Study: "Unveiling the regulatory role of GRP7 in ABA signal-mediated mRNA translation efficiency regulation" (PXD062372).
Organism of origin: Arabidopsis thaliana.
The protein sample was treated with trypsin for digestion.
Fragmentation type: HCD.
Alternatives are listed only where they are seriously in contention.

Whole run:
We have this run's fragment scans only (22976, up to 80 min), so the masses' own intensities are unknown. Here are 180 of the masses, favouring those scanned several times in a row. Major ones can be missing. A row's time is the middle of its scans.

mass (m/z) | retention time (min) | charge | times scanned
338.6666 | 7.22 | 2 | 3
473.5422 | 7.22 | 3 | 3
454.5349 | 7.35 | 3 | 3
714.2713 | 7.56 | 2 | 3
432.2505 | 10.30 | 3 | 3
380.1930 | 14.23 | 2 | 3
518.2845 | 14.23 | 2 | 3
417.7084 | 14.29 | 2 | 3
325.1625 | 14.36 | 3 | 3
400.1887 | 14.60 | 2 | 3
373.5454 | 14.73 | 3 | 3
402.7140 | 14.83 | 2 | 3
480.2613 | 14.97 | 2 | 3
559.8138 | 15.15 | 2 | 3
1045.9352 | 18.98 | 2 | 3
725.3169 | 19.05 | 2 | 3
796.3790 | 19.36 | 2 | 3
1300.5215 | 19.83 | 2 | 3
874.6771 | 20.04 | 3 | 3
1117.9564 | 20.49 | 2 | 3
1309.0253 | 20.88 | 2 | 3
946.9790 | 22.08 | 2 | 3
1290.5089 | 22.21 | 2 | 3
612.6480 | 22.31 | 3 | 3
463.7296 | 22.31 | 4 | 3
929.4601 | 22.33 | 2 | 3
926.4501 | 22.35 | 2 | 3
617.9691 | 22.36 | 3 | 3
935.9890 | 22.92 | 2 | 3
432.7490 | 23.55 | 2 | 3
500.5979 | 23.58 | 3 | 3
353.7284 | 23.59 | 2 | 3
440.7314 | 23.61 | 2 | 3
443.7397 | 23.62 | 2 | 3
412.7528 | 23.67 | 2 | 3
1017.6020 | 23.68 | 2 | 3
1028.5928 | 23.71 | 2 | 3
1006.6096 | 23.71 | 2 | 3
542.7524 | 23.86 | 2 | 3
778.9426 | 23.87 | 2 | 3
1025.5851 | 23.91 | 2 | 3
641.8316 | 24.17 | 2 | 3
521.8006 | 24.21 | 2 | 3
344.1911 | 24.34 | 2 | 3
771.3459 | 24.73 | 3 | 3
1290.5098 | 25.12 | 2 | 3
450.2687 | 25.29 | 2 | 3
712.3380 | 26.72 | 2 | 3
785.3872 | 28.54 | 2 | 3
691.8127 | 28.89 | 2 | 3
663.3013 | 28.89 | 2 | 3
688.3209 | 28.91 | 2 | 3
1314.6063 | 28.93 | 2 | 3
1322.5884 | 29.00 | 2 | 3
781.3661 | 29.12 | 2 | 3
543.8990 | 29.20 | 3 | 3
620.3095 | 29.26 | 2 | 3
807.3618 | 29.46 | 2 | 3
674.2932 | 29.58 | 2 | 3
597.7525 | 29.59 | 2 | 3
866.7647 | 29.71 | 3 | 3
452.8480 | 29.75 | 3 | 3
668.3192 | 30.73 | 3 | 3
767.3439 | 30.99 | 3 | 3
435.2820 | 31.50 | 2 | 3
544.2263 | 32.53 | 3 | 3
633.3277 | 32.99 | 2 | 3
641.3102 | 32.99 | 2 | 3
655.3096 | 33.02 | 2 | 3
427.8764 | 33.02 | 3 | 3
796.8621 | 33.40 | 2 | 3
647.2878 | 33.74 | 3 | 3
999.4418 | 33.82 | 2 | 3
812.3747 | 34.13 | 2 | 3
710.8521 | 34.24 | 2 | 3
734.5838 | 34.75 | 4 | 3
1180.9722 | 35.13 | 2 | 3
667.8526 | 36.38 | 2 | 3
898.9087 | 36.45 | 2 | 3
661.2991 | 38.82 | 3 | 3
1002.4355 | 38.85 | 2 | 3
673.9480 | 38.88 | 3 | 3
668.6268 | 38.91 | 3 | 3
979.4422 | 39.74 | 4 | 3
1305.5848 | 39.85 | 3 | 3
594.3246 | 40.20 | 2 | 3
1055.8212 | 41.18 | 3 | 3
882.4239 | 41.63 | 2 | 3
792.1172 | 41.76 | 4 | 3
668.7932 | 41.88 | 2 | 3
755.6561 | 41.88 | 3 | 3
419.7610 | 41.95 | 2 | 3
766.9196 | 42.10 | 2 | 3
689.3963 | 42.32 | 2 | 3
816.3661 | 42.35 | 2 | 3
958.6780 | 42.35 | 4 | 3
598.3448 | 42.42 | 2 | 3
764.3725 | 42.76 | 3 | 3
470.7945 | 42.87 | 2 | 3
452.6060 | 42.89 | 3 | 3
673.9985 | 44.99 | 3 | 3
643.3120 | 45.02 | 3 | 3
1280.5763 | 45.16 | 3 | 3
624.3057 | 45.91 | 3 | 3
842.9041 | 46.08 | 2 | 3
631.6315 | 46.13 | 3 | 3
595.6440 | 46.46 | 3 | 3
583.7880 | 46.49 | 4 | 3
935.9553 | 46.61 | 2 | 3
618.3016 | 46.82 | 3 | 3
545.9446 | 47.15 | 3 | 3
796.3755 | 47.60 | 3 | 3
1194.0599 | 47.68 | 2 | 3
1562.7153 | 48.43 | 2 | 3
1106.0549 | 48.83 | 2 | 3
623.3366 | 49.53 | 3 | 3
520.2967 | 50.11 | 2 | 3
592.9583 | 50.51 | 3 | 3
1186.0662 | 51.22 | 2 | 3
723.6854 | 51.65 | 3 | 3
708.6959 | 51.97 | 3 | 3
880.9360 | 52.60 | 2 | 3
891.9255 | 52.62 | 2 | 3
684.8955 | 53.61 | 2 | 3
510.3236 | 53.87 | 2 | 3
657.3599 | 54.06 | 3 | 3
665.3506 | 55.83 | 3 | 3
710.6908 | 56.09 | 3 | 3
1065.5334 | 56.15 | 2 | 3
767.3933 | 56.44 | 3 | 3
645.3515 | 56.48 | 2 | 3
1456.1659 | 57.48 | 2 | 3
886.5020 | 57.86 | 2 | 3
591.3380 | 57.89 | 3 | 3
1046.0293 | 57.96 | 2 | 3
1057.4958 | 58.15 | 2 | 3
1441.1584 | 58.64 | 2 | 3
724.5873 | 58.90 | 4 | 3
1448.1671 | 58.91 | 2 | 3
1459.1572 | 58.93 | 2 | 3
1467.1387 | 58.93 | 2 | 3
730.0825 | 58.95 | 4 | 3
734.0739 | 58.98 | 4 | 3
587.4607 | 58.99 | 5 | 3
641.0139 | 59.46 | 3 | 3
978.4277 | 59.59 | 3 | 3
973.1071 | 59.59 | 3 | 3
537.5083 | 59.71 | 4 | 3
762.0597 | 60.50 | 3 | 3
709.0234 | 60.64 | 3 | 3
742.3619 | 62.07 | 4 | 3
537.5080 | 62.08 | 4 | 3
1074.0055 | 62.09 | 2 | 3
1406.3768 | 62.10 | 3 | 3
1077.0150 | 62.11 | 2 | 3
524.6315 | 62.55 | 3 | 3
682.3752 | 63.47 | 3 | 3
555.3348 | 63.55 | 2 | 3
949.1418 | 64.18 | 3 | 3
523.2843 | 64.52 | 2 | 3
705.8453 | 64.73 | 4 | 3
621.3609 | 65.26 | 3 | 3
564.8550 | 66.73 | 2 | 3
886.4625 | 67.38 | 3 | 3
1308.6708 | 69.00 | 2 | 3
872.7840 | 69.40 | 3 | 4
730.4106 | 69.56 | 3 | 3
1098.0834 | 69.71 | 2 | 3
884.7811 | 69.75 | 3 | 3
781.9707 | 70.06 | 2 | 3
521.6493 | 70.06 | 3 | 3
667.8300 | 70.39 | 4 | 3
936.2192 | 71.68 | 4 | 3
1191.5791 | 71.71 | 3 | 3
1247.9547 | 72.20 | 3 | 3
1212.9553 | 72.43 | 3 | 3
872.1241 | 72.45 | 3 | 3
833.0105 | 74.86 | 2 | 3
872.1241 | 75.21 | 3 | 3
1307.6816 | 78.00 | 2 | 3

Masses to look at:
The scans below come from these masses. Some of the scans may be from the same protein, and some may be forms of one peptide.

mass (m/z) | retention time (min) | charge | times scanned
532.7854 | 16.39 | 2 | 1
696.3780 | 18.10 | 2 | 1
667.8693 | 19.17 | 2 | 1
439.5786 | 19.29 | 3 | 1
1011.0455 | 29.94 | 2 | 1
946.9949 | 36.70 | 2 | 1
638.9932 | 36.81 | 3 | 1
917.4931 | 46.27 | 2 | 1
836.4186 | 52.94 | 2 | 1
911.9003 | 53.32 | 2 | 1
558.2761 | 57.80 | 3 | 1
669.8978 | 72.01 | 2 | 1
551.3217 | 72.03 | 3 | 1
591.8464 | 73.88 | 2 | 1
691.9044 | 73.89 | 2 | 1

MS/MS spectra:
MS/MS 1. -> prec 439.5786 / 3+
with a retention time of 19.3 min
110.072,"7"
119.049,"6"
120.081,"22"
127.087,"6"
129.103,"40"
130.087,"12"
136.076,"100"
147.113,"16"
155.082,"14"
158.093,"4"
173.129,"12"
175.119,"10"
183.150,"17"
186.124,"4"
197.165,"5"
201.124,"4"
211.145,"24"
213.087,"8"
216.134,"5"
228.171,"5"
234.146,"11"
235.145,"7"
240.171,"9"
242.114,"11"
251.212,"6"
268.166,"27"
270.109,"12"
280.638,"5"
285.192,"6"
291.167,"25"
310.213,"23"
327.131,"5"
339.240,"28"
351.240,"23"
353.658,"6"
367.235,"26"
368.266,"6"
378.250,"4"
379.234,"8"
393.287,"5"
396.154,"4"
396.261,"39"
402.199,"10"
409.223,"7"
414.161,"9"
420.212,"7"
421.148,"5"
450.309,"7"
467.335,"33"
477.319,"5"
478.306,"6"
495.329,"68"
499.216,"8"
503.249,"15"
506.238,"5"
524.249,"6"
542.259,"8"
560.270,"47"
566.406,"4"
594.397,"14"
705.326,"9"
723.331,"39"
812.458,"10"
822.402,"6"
Potential peptides:
1. KGPLVVYGT[-18.0106]EGSK (confidence 80%)
2. KGPLVVYGTE[-18.0106]GSK (confidence 5%)
Positional isomers that this scan does not fully resolve.
Interpreted peaks (best match):
110.072,"7" [?]
119.049,"6" [?]
120.081,"22" [?]
127.087,"6" [int. GP-CO]
129.103,"40" [y1-H2O]
130.087,"12" [y1-NH3]
136.076,"100" [imm. Y]
147.113,"16" [y1]
155.082,"14" [int. GP]
158.093,"4" [?]
173.129,"12" [?]
175.119,"10" [?]
183.150,"17" [int. PL-CO]
186.124,"4" [b2]
197.165,"5" [?]
201.124,"4" [?]
211.145,"24" [int. PL]
213.087,"8" [int. T[-18.0106]E]
216.134,"5" [y2-H2O]
228.171,"5" [?]
234.146,"11" [y2]
235.145,"7" [?]
240.171,"9" [?]
242.114,"11" [?]
251.212,"6" [?]
268.166,"27" [int. GPL]
270.109,"12" [int. GT[-18.0106]E]
280.638,"5" [y6^2+]
285.192,"6" [?]
291.167,"25" [y3]
310.213,"23" [int. PLV]
327.131,"5" [int. GT[-18.0106]EG]
339.240,"28" [?]
351.240,"23" [?]
353.658,"6" [y7-NH3^2+]
367.235,"26" [int. GPLV]
368.266,"6" [a4]
378.250,"4" [b4-H2O]
379.234,"8" [b7^2+]
393.287,"5" [?]
396.154,"4" [?]
396.261,"39" [b4]
402.199,"10" [y4-H2O]
409.223,"7" [?]
414.161,"9" [?]
420.212,"7" [y4]
421.148,"5" [?]
450.309,"7" [?]
467.335,"33" [a5]
477.319,"5" [b5-H2O]
478.306,"6" [b5-NH3]
495.329,"68" [b5]
499.216,"8" [?]
503.249,"15" [y5]
506.238,"5" [?]
524.249,"6" [?]
542.259,"8" [y6-H2O]
560.270,"47" [y6]
566.406,"4" [a6]
594.397,"14" [b6]
705.326,"9" [y7-H2O]
723.331,"39" [y7]
812.458,"10" [?]
822.402,"6" [y8]

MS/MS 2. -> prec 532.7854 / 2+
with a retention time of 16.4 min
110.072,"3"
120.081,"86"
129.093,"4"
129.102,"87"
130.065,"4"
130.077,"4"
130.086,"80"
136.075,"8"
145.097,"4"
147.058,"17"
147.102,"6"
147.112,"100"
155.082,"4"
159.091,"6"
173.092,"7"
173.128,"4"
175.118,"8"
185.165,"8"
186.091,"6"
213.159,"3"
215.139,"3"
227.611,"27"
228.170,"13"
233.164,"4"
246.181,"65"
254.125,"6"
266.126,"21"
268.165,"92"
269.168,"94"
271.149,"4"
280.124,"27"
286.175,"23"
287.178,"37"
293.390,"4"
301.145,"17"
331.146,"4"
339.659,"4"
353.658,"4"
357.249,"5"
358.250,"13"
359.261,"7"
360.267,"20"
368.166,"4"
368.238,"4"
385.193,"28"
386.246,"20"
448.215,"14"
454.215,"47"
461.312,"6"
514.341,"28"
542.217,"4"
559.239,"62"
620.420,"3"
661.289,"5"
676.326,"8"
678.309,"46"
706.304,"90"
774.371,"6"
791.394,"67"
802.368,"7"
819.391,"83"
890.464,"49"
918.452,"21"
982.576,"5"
Potential peptides:
1. RNNC[+71.0371]FLVK (confidence 90%)
Interpreted peaks:
110.072,"3" [?]
120.081,"86" [imm. F]
129.093,"4" [?]
129.102,"87" [y1-H2O]
130.065,"4" [?]
130.077,"4" [?]
130.086,"80" [y1-NH3]
136.075,"8" [?]
145.097,"4" [?]
147.058,"17" [?]
147.102,"6" [?]
147.112,"100" [y1]
155.082,"4" [?]
159.091,"6" [?]
173.092,"7" [?]
173.128,"4" [?]
175.118,"8" [?]
185.165,"8" [int. LV-CO]
186.091,"6" [?]
213.159,"3" [int. LV]
215.139,"3" [?]
227.611,"27" [?]
228.170,"13" [y2-H2O]
233.164,"4" [?]
246.181,"65" [y2]
254.125,"6" [b2-NH3]
266.126,"21" [?]
268.165,"92" [?]
269.168,"94" [?]
271.149,"4" [b2]
280.124,"27" [b4^2+]
286.175,"23" [?]
287.178,"37" [?]
293.390,"4" [?]
301.145,"17" [?]
331.146,"4" [?]
339.659,"4" [?]
353.658,"4" [b5^2+]
357.249,"5" [?]
358.250,"13" [?]
359.261,"7" [y3]
360.267,"20" [?]
368.166,"4" [b3-NH3]
368.238,"4" [?]
385.193,"28" [b3]
386.246,"20" [?]
448.215,"14" [?]
454.215,"47" [?]
461.312,"6" [?]
514.341,"28" [?]
542.217,"4" [b4-NH3]
559.239,"62" [b4]
620.420,"3" [?]
661.289,"5" [?]
676.326,"8" [?]
678.309,"46" [a5]
706.304,"90" [b5]
774.371,"6" [?]
791.394,"67" [a6]
802.368,"7" [b6-NH3]
819.391,"83" [b6]
890.464,"49" [a7]
918.452,"21" [b7]
982.576,"5" [?]

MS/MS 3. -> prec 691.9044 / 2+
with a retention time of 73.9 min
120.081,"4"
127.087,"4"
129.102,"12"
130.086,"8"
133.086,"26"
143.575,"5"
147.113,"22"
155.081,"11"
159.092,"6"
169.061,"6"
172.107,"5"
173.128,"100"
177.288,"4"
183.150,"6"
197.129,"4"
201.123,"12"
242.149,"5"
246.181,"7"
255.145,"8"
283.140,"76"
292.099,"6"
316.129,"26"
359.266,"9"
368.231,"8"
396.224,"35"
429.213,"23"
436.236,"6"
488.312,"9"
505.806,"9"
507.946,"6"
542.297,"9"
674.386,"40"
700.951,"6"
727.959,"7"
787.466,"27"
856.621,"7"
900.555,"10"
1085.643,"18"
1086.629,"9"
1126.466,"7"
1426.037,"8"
Potential peptides:
1. TVPGQLIWEIVK (confidence 99%)
Interpreted peaks:
120.081,"4" [?]
127.087,"4" [int. PG-CO]
129.102,"12" [y1-H2O]
130.086,"8" [y1-NH3]
133.086,"26" [?]
143.575,"5" [?]
147.113,"22" [y1]
155.081,"11" [int. PG]
159.092,"6" [imm. W]
169.061,"6" [?]
172.107,"5" [?]
173.128,"100" [a2]
177.288,"4" [?]
183.150,"6" [?]
197.129,"4" [int. VP]
201.123,"12" [b2]
242.149,"5" [int. QL]
246.181,"7" [y2]
255.145,"8" [?]
283.140,"76" [int. PGQ]
292.099,"6" [?]
316.129,"26" [int. WE]
359.266,"9" [y3]
368.231,"8" [?]
396.224,"35" [int. PGQL]
429.213,"23" [int. IWE]
436.236,"6" [?]
488.312,"9" [y4]
505.806,"9" [y8-H2O^2+]
507.946,"6" [?]
542.297,"9" [int. LIWE]
674.386,"40" [y5]
700.951,"6" [?]
727.959,"7" [?]
787.466,"27" [y6]
856.621,"7" [?]
900.555,"10" [y7]
1085.643,"18" [y9]
1086.629,"9" [?]
1126.466,"7" [?]
1426.037,"8" [?]

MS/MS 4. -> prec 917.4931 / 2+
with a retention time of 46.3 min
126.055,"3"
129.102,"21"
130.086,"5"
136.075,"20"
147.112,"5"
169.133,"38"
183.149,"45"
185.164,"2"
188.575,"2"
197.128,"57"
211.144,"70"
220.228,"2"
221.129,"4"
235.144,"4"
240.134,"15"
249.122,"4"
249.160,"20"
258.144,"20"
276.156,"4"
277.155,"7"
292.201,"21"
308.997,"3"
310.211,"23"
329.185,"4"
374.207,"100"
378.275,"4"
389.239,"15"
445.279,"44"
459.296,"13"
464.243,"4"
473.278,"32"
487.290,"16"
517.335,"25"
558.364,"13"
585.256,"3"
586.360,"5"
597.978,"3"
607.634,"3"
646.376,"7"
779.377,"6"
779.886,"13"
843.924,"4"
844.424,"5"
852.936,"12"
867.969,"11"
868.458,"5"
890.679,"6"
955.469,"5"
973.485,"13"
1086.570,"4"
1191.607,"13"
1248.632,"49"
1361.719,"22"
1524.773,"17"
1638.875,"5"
Potential peptides:
1. VPLYIGSTEEVEKLEK (confidence 99%)
Interpreted peaks:
126.055,"3" [?]
129.102,"21" [y1-H2O]
130.086,"5" [y1-NH3]
136.075,"20" [imm. Y]
147.112,"5" [y1]
169.133,"38" [a2]
183.149,"45" [int. PL-CO]
185.164,"2" [?]
188.575,"2" [?]
197.128,"57" [b2]
211.144,"70" [int. PL]
220.228,"2" [?]
221.129,"4" [?]
235.144,"4" [?]
240.134,"15" [?]
249.122,"4" [?]
249.160,"20" [int. LY-CO]
258.144,"20" [y2-H2O]
276.156,"4" [y2]
277.155,"7" [int. LY]
292.201,"21" [b3-H2O]
308.997,"3" [?]
310.211,"23" [b3]
329.185,"4" [?]
374.207,"100" [int. PLY]
378.275,"4" [?]
389.239,"15" [y3]
445.279,"44" [a4]
459.296,"13" [?]
464.243,"4" [?]
473.278,"32" [b4]
487.290,"16" [int. PLYI]
517.335,"25" [y4]
558.364,"13" [a5]
585.256,"3" [?]
586.360,"5" [b5]
597.978,"3" [?]
607.634,"3" [?]
646.376,"7" [y5]
779.377,"6" [?]
779.886,"13" [?]
843.924,"4" [?]
844.424,"5" [?]
852.936,"12" [?]
867.969,"11" [y15^2+]
868.458,"5" [?]
890.679,"6" [?]
955.469,"5" [?]
973.485,"13" [?]
1086.570,"4" [y9-H2O]
1191.607,"13" [y10]
1248.632,"49" [y11]
1361.719,"22" [y12]
1524.773,"17" [y13]
1638.875,"5" [?]

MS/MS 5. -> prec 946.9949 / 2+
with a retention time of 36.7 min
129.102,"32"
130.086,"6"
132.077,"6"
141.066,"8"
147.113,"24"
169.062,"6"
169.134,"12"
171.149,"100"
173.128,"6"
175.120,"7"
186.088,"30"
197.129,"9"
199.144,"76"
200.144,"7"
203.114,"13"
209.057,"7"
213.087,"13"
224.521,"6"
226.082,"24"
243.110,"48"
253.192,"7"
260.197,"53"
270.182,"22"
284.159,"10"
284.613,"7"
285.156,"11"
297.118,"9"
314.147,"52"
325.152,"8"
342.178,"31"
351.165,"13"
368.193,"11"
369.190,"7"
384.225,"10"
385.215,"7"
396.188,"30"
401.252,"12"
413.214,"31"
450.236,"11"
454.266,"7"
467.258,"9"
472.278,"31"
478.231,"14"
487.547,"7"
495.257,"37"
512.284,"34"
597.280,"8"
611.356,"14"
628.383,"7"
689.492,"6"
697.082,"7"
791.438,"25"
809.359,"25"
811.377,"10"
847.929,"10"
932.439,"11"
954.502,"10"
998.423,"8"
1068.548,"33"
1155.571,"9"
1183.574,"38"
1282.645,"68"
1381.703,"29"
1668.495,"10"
Potential peptides:
1. VVANQVVDNYYRPDLK (confidence 99%)
Interpreted peaks:
129.102,"32" [y1-H2O]
130.086,"6" [y1-NH3]
132.077,"6" [?]
141.066,"8" [?]
147.113,"24" [y1]
169.062,"6" [?]
169.134,"12" [?]
171.149,"100" [a2]
173.128,"6" [?]
175.120,"7" [?]
186.088,"30" [int. AN]
197.129,"9" [?]
199.144,"76" [b2]
200.144,"7" [?]
203.114,"13" [?]
209.057,"7" [?]
213.087,"13" [int. PD]
224.521,"6" [?]
226.082,"24" [?]
243.110,"48" [int. NQ]
253.192,"7" [?]
260.197,"53" [y2]
270.182,"22" [b3]
284.159,"10" [?]
284.613,"7" [?]
285.156,"11" [int. VAN]
297.118,"9" [?]
314.147,"52" [int. ANQ]
325.152,"8" [?]
342.178,"31" [int. NQV]
351.165,"13" [?]
368.193,"11" [?]
369.190,"7" [int. RPD]
384.225,"10" [b4]
385.215,"7" [?]
396.188,"30" [?]
401.252,"12" [?]
413.214,"31" [int. VANQ]
450.236,"11" [?]
454.266,"7" [y4-H2O]
467.258,"9" [?]
472.278,"31" [y4]
478.231,"14" [?]
487.547,"7" [?]
495.257,"37" [b5-NH3]
512.284,"34" [b5]
597.280,"8" [int. NYYR]
611.356,"14" [b6]
628.383,"7" [y5]
689.492,"6" [?]
697.082,"7" [?]
791.438,"25" [y6]
809.359,"25" [?]
811.377,"10" [?]
847.929,"10" [y14^2+]
932.439,"11" [?]
954.502,"10" [y7]
998.423,"8" [?]
1068.548,"33" [y8]
1155.571,"9" [?]
1183.574,"38" [y9]
1282.645,"68" [y10]
1381.703,"29" [y11]
1668.495,"10" [?]

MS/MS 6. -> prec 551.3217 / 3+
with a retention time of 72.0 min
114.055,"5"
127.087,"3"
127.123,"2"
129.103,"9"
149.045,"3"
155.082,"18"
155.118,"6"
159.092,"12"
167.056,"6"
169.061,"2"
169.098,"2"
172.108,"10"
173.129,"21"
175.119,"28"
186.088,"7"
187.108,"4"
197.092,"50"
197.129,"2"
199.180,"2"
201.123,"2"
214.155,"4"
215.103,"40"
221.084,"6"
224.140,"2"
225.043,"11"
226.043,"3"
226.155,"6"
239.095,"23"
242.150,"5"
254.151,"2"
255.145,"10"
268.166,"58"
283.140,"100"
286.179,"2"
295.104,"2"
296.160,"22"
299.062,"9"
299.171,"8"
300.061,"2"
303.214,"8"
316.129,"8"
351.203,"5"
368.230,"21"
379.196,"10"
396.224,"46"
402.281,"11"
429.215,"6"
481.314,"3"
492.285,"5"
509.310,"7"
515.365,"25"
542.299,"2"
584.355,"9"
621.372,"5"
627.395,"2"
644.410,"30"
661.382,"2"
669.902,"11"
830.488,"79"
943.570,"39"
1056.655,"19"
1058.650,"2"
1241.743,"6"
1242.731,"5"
Potential peptides:
1. [+42.0106]-ATVPGQLIWEIVKR (confidence 99%)
Interpreted peaks:
114.055,"5" [b1]
127.087,"3" [int. PG-CO]
127.123,"2" [?]
129.103,"9" [?]
149.045,"3" [?]
155.082,"18" [int. PG]
155.118,"6" [?]
159.092,"12" [imm. W]
167.056,"6" [?]
169.061,"2" [?]
169.098,"2" [?]
172.108,"10" [?]
173.129,"21" [int. TV-CO]
175.119,"28" [y1]
186.088,"7" [int. GQ]
187.108,"4" [a2]
197.092,"50" [b2-H2O]
197.129,"2" [int. VP]
199.180,"2" [?]
201.123,"2" [int. TV]
214.155,"4" [int. QL-CO]
215.103,"40" [b2]
221.084,"6" [?]
224.140,"2" [?]
225.043,"11" [?]
226.043,"3" [?]
226.155,"6" [?]
239.095,"23" [?]
242.150,"5" [int. QL]
254.151,"2" [int. VPG]
255.145,"10" [?]
268.166,"58" [?]
283.140,"100" [int. PGQ]
286.179,"2" [a3]
295.104,"2" [?]
296.160,"22" [b3-H2O]
299.062,"9" [?]
299.171,"8" [int. GQL]
300.061,"2" [?]
303.214,"8" [y2]
316.129,"8" [int. WE]
351.203,"5" [?]
368.230,"21" [?]
379.196,"10" [?]
396.224,"46" [int. PGQL]
402.281,"11" [y3]
429.215,"6" [int. IWE]
481.314,"3" [?]
492.285,"5" [?]
509.310,"7" [int. PGQLI]
515.365,"25" [y4]
542.299,"2" [int. LIWE]
584.355,"9" [?]
621.372,"5" [y10^2+]
627.395,"2" [?]
644.410,"30" [y5]
661.382,"2" [y11-NH3^2+]
669.902,"11" [y11^2+]
830.488,"79" [y6]
943.570,"39" [y7]
1056.655,"19" [y8]
1058.650,"2" [?]
1241.743,"6" [y10]
1242.731,"5" [?]

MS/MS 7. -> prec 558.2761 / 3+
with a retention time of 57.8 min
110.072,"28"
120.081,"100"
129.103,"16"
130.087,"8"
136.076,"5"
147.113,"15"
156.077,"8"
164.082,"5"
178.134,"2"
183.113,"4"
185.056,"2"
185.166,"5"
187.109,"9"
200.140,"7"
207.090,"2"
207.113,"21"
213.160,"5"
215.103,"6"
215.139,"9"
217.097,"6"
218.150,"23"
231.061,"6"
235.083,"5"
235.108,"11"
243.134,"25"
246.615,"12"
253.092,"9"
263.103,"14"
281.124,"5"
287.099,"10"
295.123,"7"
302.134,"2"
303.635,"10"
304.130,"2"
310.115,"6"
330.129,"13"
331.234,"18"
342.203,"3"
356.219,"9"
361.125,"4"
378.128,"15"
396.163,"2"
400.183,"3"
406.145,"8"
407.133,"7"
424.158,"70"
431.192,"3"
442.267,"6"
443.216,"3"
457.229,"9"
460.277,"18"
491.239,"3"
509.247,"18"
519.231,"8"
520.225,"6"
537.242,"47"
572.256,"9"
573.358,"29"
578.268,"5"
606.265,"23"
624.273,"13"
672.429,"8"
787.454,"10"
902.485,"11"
Potential peptides:
1. HN[+0.9840]GNISFDDVIEIAK (confidence 98%)
Interpreted peaks:
110.072,"28" [imm. H]
120.081,"100" [imm. F]
129.103,"16" [y1-H2O]
130.087,"8" [y1-NH3]
136.076,"5" [?]
147.113,"15" [y1]
156.077,"8" [?]
164.082,"5" [?]
178.134,"2" [?]
183.113,"4" [?]
185.056,"2" [?]
185.166,"5" [int. VI-CO]
187.109,"9" [int. DV-CO]
200.140,"7" [y2-H2O]
207.090,"2" [?]
207.113,"21" [int. SF-CO]
213.160,"5" [int. VI]
215.103,"6" [int. DV]
215.139,"9" [int. IE-CO]
217.097,"6" [int. SF-H2O]
218.150,"23" [y2]
231.061,"6" [int. DD]
235.083,"5" [b2-H2O]
235.108,"11" [int. SF]
243.134,"25" [int. IE]
246.615,"12" [?]
253.092,"9" [b2]
263.103,"14" [int. FD]
281.124,"5" [?]
287.099,"10" [int. N[+0.9840]GN]
295.123,"7" [?]
302.134,"2" [?]
303.635,"10" [b6-H2O^2+]
304.130,"2" [b6-NH3^2+]
310.115,"6" [b3]
330.129,"13" [int. DDV]
331.234,"18" [y3]
342.203,"3" [int. VIE]
356.219,"9" [int. IEI]
361.125,"4" [?]
378.128,"15" [int. FDD]
396.163,"2" [a4]
400.183,"3" [int. N[+0.9840]GNI]
406.145,"8" [b4-H2O]
407.133,"7" [b4-NH3]
424.158,"70" [b4]
431.192,"3" [?]
442.267,"6" [y4-H2O]
443.216,"3" [int. DDVI]
457.229,"9" [int. DVIE]
460.277,"18" [y4]
491.239,"3" [?]
509.247,"18" [a5]
519.231,"8" [b5-H2O]
520.225,"6" [?]
537.242,"47" [b5]
572.256,"9" [?]
573.358,"29" [y5]
578.268,"5" [?]
606.265,"23" [b6-H2O]
624.273,"13" [b6]
672.429,"8" [y6]
787.454,"10" [y7]
902.485,"11" [y8]

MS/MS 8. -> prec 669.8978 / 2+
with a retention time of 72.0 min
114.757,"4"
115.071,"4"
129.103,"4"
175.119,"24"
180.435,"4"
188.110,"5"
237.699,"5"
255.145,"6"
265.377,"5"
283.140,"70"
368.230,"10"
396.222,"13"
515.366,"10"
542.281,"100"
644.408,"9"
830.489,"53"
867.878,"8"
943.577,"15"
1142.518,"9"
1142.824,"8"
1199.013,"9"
Compared with scan 6, this peptide measures about 313.16 Da lighter. Shared peaks include scan 6's y1, y4, y5, y6 and y7.
Potential peptides:
1. PGQLIWEIVKR (confidence 99%)
Interpreted peaks:
114.757,"4" [?]
115.071,"4" [?]
129.103,"4" [?]
175.119,"24" [y1]
180.435,"4" [?]
188.110,"5" [?]
237.699,"5" [?]
255.145,"6" [a3]
265.377,"5" [?]
283.140,"70" [b3]
368.230,"10" [a4]
396.222,"13" [b4]
515.366,"10" [y4]
542.281,"100" [?]
644.408,"9" [y5]
830.489,"53" [y6]
867.878,"8" [?]
943.577,"15" [y7]
1142.518,"9" [?]
1142.824,"8" [?]
1199.013,"9" [?]

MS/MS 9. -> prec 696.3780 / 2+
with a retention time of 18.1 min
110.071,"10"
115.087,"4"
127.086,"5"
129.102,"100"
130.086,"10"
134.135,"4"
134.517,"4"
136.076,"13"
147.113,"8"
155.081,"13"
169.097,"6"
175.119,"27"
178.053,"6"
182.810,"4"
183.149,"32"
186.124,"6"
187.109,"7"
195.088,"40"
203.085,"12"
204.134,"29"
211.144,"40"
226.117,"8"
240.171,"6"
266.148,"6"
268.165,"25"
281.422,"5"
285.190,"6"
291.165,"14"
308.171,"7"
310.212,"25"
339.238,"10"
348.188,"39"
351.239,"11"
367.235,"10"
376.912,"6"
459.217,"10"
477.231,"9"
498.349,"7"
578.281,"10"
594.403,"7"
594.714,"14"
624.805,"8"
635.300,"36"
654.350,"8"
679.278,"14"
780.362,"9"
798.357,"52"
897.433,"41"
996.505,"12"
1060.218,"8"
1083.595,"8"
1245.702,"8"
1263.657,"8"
Potential peptides:
1. KGPLVVYGTEGSK[+57.0215] (confidence 50%)
2. KGPLVVYGTE[+57.0215]GSK (confidence 20%)
3. another sequence or form (confidence 30%)
Positional isomers that this scan does not fully resolve.
Interpreted peaks (best match):
110.071,"10" [?]
115.087,"4" [?]
127.086,"5" [?]
129.102,"100" [?]
130.086,"10" [?]
134.135,"4" [?]
134.517,"4" [?]
136.076,"13" [imm. Y]
147.113,"8" [?]
155.081,"13" [?]
169.097,"6" [b2-NH3]
175.119,"27" [?]
178.053,"6" [?]
182.810,"4" [?]
183.149,"32" [?]
186.124,"6" [b2]
187.109,"7" [y1-NH3]
195.088,"40" [?]
203.085,"12" [?]
204.134,"29" [y1]
211.144,"40" [?]
226.117,"8" [?]
240.171,"6" [?]
266.148,"6" [b3-NH3]
268.165,"25" [int. GPL]
281.422,"5" [?]
285.190,"6" [?]
291.165,"14" [y2]
308.171,"7" [?]
310.212,"25" [int. PLV]
339.238,"10" [?]
348.188,"39" [y3]
351.239,"11" [?]
367.235,"10" [int. GPLV]
376.912,"6" [?]
459.217,"10" [y4-H2O]
477.231,"9" [y4]
498.349,"7" [?]
578.281,"10" [y5]
594.403,"7" [b6]
594.714,"14" [?]
624.805,"8" [?]
635.300,"36" [y6]
654.350,"8" [?]
679.278,"14" [?]
780.362,"9" [y7-H2O]
798.357,"52" [y7]
897.433,"41" [y8]
996.505,"12" [y9]
1060.218,"8" [?]
1083.595,"8" [b11-H2O]
1245.702,"8" [?]
1263.657,"8" [y12]

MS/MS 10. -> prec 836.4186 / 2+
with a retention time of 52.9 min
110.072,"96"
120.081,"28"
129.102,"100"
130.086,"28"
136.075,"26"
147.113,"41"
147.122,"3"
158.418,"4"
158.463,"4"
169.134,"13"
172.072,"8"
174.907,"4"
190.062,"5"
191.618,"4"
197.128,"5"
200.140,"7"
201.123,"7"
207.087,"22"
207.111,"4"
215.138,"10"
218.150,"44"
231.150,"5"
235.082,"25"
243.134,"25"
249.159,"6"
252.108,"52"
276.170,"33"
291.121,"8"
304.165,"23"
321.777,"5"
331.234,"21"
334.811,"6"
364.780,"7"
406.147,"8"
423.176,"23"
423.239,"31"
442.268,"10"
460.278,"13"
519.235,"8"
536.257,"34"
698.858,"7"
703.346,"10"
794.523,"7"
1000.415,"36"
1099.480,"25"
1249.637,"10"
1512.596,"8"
Relative to scan 7, the neutral mass is about 0.98 Da lighter. Recurring here: scan 7's y1, y2, y3 and y4. Moved by the same mass: scan 7's b2 to 252.108, b4 to 423.176, b5 to 536.257.
Potential peptides:
1. HNGNISFDDVIEIAK (confidence 99%)
Interpreted peaks:
110.072,"96" [imm. H]
120.081,"28" [imm. F]
129.102,"100" [y1-H2O]
130.086,"28" [y1-NH3]
136.075,"26" [?]
147.113,"41" [y1]
147.122,"3" [?]
158.418,"4" [?]
158.463,"4" [?]
169.134,"13" [?]
172.072,"8" [int. NG]
174.907,"4" [?]
190.062,"5" [?]
191.618,"4" [?]
197.128,"5" [?]
200.140,"7" [y2-H2O]
201.123,"7" [y2-NH3]
207.087,"22" [?]
207.111,"4" [?]
215.138,"10" [int. IE-CO]
218.150,"44" [y2]
231.150,"5" [?]
235.082,"25" [b2-NH3]
243.134,"25" [int. IE]
249.159,"6" [?]
252.108,"52" [b2]
276.170,"33" [?]
291.121,"8" [b3-H2O]
304.165,"23" [?]
321.777,"5" [?]
331.234,"21" [y3]
334.811,"6" [?]
364.780,"7" [?]
406.147,"8" [b4-NH3]
423.176,"23" [b4]
423.239,"31" [?]
442.268,"10" [y4-H2O]
460.278,"13" [y4]
519.235,"8" [b5-NH3]
536.257,"34" [b5]
698.858,"7" [?]
703.346,"10" [?]
794.523,"7" [?]
1000.415,"36" [b9]
1099.480,"25" [b10]
1249.637,"10" [?]
1512.596,"8" [?]

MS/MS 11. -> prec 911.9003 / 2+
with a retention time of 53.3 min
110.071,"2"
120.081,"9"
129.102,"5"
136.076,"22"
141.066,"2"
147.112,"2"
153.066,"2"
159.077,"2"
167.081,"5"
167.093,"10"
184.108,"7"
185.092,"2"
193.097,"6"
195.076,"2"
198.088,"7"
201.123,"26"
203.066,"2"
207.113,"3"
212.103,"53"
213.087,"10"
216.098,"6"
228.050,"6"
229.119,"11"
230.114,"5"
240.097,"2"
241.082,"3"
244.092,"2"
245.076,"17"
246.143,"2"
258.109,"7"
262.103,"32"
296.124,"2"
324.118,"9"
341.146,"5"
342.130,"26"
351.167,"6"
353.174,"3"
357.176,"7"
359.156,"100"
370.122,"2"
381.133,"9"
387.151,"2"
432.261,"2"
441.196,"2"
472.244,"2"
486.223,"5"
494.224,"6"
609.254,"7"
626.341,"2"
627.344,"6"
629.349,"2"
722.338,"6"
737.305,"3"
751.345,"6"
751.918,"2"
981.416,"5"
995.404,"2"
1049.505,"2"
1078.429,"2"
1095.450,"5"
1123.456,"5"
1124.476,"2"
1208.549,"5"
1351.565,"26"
Potential peptides:
1. DLQEEINSGDIDIPNE plus a sodium ion in place of a proton (+21.982 Da), site not determined (confidence 90%)
Interpreted peaks:
110.071,"2" [?]
120.081,"9" [?]
129.102,"5" [?]
136.076,"22" [?]
141.066,"2" [?]
147.112,"2" [?]
153.066,"2" [?]
159.077,"2" [?]
167.081,"5" [?]
167.093,"10" [?]
184.108,"7" [int. PN-CO]
185.092,"2" [?]
193.097,"6" [?]
195.076,"2" [?]
198.088,"7" [?]
201.123,"26" [a2]
203.066,"2" [?]
207.113,"3" [?]
212.103,"53" [int. PN]
213.087,"10" [?]
216.098,"6" [?]
228.050,"6" [?]
229.119,"11" [b2]
230.114,"5" [int. QE-CO]
240.097,"2" [int. QE-H2O]
241.082,"3" [?]
244.092,"2" [y2-H2O]
245.076,"17" [y2-NH3]
246.143,"2" [?]
258.109,"7" [int. QE]
262.103,"32" [y2]
296.124,"2" [?]
324.118,"9" [?]
341.146,"5" [y3-H2O]
342.130,"26" [y3-NH3]
351.167,"6" [?]
353.174,"3" [?]
357.176,"7" [b3]
359.156,"100" [y3]
370.122,"2" [?]
381.133,"9" [?]
387.151,"2" [int. QEE]
432.261,"2" [?]
441.196,"2" [?]
472.244,"2" [y4]
486.223,"5" [b4]
494.224,"6" [?]
609.254,"7" [y5]
626.341,"2" [?]
627.344,"6" [?]
629.349,"2" [?]
722.338,"6" [y6]
737.305,"3" [?]
751.345,"6" [?]
751.918,"2" [?]
981.416,"5" [y9]
995.404,"2" [?]
1049.505,"2" [?]
1078.429,"2" [y10-NH3]
1095.450,"5" [y10]
1123.456,"5" [?]
1124.476,"2" [?]
1208.549,"5" [y11]
1351.565,"26" [b12]

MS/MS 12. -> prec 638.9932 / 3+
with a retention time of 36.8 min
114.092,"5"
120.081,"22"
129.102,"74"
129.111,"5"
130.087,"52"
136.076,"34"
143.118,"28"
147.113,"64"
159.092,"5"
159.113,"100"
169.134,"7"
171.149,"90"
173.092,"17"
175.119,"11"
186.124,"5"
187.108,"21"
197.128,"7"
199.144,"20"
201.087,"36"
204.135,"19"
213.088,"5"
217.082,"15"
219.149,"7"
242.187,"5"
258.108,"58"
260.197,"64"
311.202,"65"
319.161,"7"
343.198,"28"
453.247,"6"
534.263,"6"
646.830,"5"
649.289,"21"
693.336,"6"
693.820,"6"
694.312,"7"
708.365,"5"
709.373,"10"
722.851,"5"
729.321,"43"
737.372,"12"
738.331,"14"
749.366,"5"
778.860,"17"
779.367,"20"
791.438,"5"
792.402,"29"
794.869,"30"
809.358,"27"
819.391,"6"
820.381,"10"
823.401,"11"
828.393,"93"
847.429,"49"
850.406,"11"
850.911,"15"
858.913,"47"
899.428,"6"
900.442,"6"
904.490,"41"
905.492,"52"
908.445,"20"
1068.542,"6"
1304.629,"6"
Against scan 5, this peptide measures about 21.98 Da heavier. The peaks in common include scan 5's b2, y1, y2, y6 and y8. Shifted by that mass, divided by the ion's charge: scan 5's y10 to 1304.629, y14^2+ to 858.913.
Potential peptides:
1. VVANQVVDNYYRPDLK with a sodium ion in place of a proton (+21.982 Da) (unlocalised) (confidence 90%)
Interpreted peaks:
114.092,"5" [?]
120.081,"22" [?]
129.102,"74" [y1-H2O]
129.111,"5" [?]
130.087,"52" [y1-NH3]
136.076,"34" [imm. Y]
143.118,"28" [?]
147.113,"64" [y1]
159.092,"5" [?]
159.113,"100" [?]
169.134,"7" [?]
171.149,"90" [a2]
173.092,"17" [?]
175.119,"11" [?]
186.124,"5" [?]
187.108,"21" [?]
197.128,"7" [?]
199.144,"20" [b2]
201.087,"36" [?]
204.135,"19" [?]
213.088,"5" [?]
217.082,"15" [?]
219.149,"7" [?]
242.187,"5" [a3]
258.108,"58" [?]
260.197,"64" [y2]
311.202,"65" [?]
319.161,"7" [?]
343.198,"28" [?]
453.247,"6" [?]
534.263,"6" [?]
646.830,"5" [?]
649.289,"21" [?]
693.336,"6" [?]
693.820,"6" [?]
694.312,"7" [?]
708.365,"5" [?]
709.373,"10" [?]
722.851,"5" [?]
729.321,"43" [?]
737.372,"12" [?]
738.331,"14" [?]
749.366,"5" [?]
778.860,"17" [?]
779.367,"20" [?]
791.438,"5" [y6]
792.402,"29" [?]
794.869,"30" [?]
809.358,"27" [?]
819.391,"6" [b14-H2O^2+]
820.381,"10" [?]
823.401,"11" [y13^2+]
828.393,"93" [b14^2+]
847.429,"49" [b8]
850.406,"11" [y14-NH3^2+]
850.911,"15" [y14-NH3^2+ isotope]
858.913,"47" [y14^2+]
899.428,"6" [?]
900.442,"6" [?]
904.490,"41" [?]
905.492,"52" [?]
908.445,"20" [y15^2+]
1068.542,"6" [y8]
1304.629,"6" [y10]

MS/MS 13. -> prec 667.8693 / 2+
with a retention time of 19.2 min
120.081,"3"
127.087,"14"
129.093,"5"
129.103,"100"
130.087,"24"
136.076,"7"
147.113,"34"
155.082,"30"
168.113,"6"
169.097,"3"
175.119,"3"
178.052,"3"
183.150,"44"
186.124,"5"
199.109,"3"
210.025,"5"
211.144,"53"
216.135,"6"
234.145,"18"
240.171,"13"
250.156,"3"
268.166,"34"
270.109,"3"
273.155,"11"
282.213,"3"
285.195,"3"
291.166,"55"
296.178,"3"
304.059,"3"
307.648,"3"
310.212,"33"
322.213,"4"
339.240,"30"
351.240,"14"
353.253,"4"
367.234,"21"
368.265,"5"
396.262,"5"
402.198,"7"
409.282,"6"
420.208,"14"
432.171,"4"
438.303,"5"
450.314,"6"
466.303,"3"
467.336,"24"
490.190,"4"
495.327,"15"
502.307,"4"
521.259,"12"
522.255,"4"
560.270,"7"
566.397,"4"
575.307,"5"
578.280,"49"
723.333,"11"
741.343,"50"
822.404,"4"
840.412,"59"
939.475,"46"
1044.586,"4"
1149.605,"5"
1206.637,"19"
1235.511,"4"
Potential peptides:
1. KGPLVVYGTEGSK (confidence 99%)
Interpreted peaks:
120.081,"3" [?]
127.087,"14" [int. GP-CO]
129.093,"5" [?]
129.103,"100" [y1-H2O]
130.087,"24" [y1-NH3]
136.076,"7" [imm. Y]
147.113,"34" [y1]
155.082,"30" [int. GP]
168.113,"6" [b2-H2O]
169.097,"3" [b2-NH3]
175.119,"3" [?]
178.052,"3" [?]
183.150,"44" [int. PL-CO]
186.124,"5" [b2]
199.109,"3" [?]
210.025,"5" [?]
211.144,"53" [int. PL]
216.135,"6" [y2-H2O]
234.145,"18" [y2]
240.171,"13" [?]
250.156,"3" [?]
268.166,"34" [int. GPL]
270.109,"3" [?]
273.155,"11" [y3-H2O]
282.213,"3" [?]
285.195,"3" [?]
291.166,"55" [y3]
296.178,"3" [?]
304.059,"3" [?]
307.648,"3" [?]
310.212,"33" [int. PLV]
322.213,"4" [?]
339.240,"30" [?]
351.240,"14" [?]
353.253,"4" [?]
367.234,"21" [int. GPLV]
368.265,"5" [a4]
396.262,"5" [b4]
402.198,"7" [y4-H2O]
409.282,"6" [int. PLVV]
420.208,"14" [y4]
432.171,"4" [?]
438.303,"5" [?]
450.314,"6" [?]
466.303,"3" [?]
467.336,"24" [a5]
490.190,"4" [?]
495.327,"15" [b5]
502.307,"4" [?]
521.259,"12" [y5]
522.255,"4" [?]
560.270,"7" [y6-H2O]
566.397,"4" [?]
575.307,"5" [y11^2+]
578.280,"49" [y6]
723.333,"11" [y7-H2O]
741.343,"50" [y7]
822.404,"4" [y8-H2O]
840.412,"59" [y8]
939.475,"46" [y9]
1044.586,"4" [b10]
1149.605,"5" [y11]
1206.637,"19" [y12]
1235.511,"4" [?]

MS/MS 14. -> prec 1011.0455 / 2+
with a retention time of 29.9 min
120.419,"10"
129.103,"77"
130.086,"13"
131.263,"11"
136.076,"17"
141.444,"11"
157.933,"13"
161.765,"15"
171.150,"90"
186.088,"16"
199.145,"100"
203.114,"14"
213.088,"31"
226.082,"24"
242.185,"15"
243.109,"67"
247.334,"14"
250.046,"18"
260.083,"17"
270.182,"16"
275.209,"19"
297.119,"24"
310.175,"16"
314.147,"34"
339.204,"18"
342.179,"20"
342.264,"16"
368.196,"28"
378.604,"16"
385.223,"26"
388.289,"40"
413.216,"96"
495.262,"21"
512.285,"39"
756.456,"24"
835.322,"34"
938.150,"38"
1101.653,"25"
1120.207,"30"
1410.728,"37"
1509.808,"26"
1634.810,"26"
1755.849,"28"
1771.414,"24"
Compared with scan 5, the neutral mass is about 128.10 Da heavier. The peaks in common include scan 5's b2, b3 and b5. Moved by the same mass: that scan's y1 to 275.209 (y2 here), y2 to 388.289 (y3 here), y10 to 1410.728 (y11 here), y11 to 1509.808 (y12 here).
Potential peptides:
1. VVANQVVDNYYRPDLKK (confidence 90%)
Interpreted peaks:
120.419,"10" [?]
129.103,"77" [y1-H2O]
130.086,"13" [y1-NH3]
131.263,"11" [?]
136.076,"17" [imm. Y]
141.444,"11" [?]
157.933,"13" [?]
161.765,"15" [?]
171.150,"90" [a2]
186.088,"16" [?]
199.145,"100" [b2]
203.114,"14" [?]
213.088,"31" [?]
226.082,"24" [?]
242.185,"15" [a3]
243.109,"67" [?]
247.334,"14" [?]
250.046,"18" [?]
260.083,"17" [?]
270.182,"16" [b3]
275.209,"19" [y2]
297.119,"24" [?]
310.175,"16" [?]
314.147,"34" [int. ANQ]
339.204,"18" [?]
342.179,"20" [int. NQV]
342.264,"16" [?]
368.196,"28" [?]
378.604,"16" [?]
385.223,"26" [?]
388.289,"40" [y3]
413.216,"96" [int. VANQ]
495.262,"21" [b5-NH3]
512.285,"39" [b5]
756.456,"24" [?]
835.322,"34" [?]
938.150,"38" [?]
1101.653,"25" [?]
1120.207,"30" [?]
1410.728,"37" [y11]
1509.808,"26" [y12]
1634.810,"26" [?]
1755.849,"28" [?]
1771.414,"24" [?]

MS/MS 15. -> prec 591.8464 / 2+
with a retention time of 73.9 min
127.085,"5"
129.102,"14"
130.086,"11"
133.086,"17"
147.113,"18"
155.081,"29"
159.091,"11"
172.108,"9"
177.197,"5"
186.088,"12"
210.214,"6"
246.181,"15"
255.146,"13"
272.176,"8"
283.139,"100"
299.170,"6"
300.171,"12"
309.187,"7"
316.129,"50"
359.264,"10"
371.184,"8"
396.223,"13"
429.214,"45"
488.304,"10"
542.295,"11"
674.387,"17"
Relative to scan 8, this peptide measures about 156.10 Da lighter. Recurring here: that scan's b3 and b4. Shifted by that mass: that scan's y4 to 359.264 (y3 here), y5 to 488.304 (y4 here), y6 to 674.387 (y5 here).
Potential peptides:
1. PGQLIWEIVK (confidence 99%)
Interpreted peaks:
127.085,"5" [a2]
129.102,"14" [y1-H2O]
130.086,"11" [y1-NH3]
133.086,"17" [?]
147.113,"18" [y1]
155.081,"29" [b2]
159.091,"11" [imm. W]
172.108,"9" [?]
177.197,"5" [?]
186.088,"12" [int. GQ]
210.214,"6" [?]
246.181,"15" [y2]
255.146,"13" [a3]
272.176,"8" [int. IW-CO]
283.139,"100" [b3]
299.170,"6" [int. GQL]
300.171,"12" [int. IW]
309.187,"7" [?]
316.129,"50" [int. WE]
359.264,"10" [y3]
371.184,"8" [?]
396.223,"13" [b4]
429.214,"45" [int. IWE]
488.304,"10" [y4]
542.295,"11" [int. LIWE]
674.387,"17" [y5]

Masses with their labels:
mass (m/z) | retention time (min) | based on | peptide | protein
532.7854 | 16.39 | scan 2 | RNNC[+71.0371]FLVK | RPL28C
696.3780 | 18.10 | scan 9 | KGPLVVYGTEGSK[+57.0215] (uncertain) | RPL4A, if the peptide is right
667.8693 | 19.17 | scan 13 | KGPLVVYGTEGSK | RPL4A
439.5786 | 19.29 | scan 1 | KGPLVVYGT[-18.0106]EGSK (site uncertain) | RPL4A
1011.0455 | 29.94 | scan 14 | VVANQVVDNYYRPDLKK | RPL28C
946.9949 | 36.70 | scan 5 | VVANQVVDNYYRPDLK | RPL28C
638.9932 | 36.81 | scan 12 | VVANQVVDNYYRPDLK + a sodium ion in place of a proton (+21.982 Da) (site open) | RPL28C
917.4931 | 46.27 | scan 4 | VPLYIGSTEEVEKLEK | CFBP1
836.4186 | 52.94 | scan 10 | HNGNISFDDVIEIAK | RPL12C
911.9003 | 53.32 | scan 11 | DLQEEINSGDIDIPNE with a sodium ion in place of a proton (+21.982 Da); the site is not settled | RPL12C
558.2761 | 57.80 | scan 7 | HN[+0.9840]GNISFDDVIEIAK | RPL12C
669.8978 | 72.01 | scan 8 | PGQLIWEIVKR | RPL28C
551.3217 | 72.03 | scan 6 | [+42.0106]-ATVPGQLIWEIVKR | RPL28C
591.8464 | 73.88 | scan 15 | PGQLIWEIVK | RPL28C (or a close relative)
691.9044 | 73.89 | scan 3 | TVPGQLIWEIVK | RPL28C (or a close relative)

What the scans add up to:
- Scans 2, 3, 5, 6, 8, 12, 14 and 15: 7 peptides of Large ribosomal subunit protein eL28y (RPL28C, Q9M0E2). These scans cover residues 2-22 and 100-116 of its 143 residues. 2 of the peptides could also come from a close relative.
- Scans 7, 10 and 11: 2 peptides of Large ribosomal subunit protein uL11x (RPL12C, Q9FF52). These scans cover residues 101-115 and 151-166 of its 166 residues.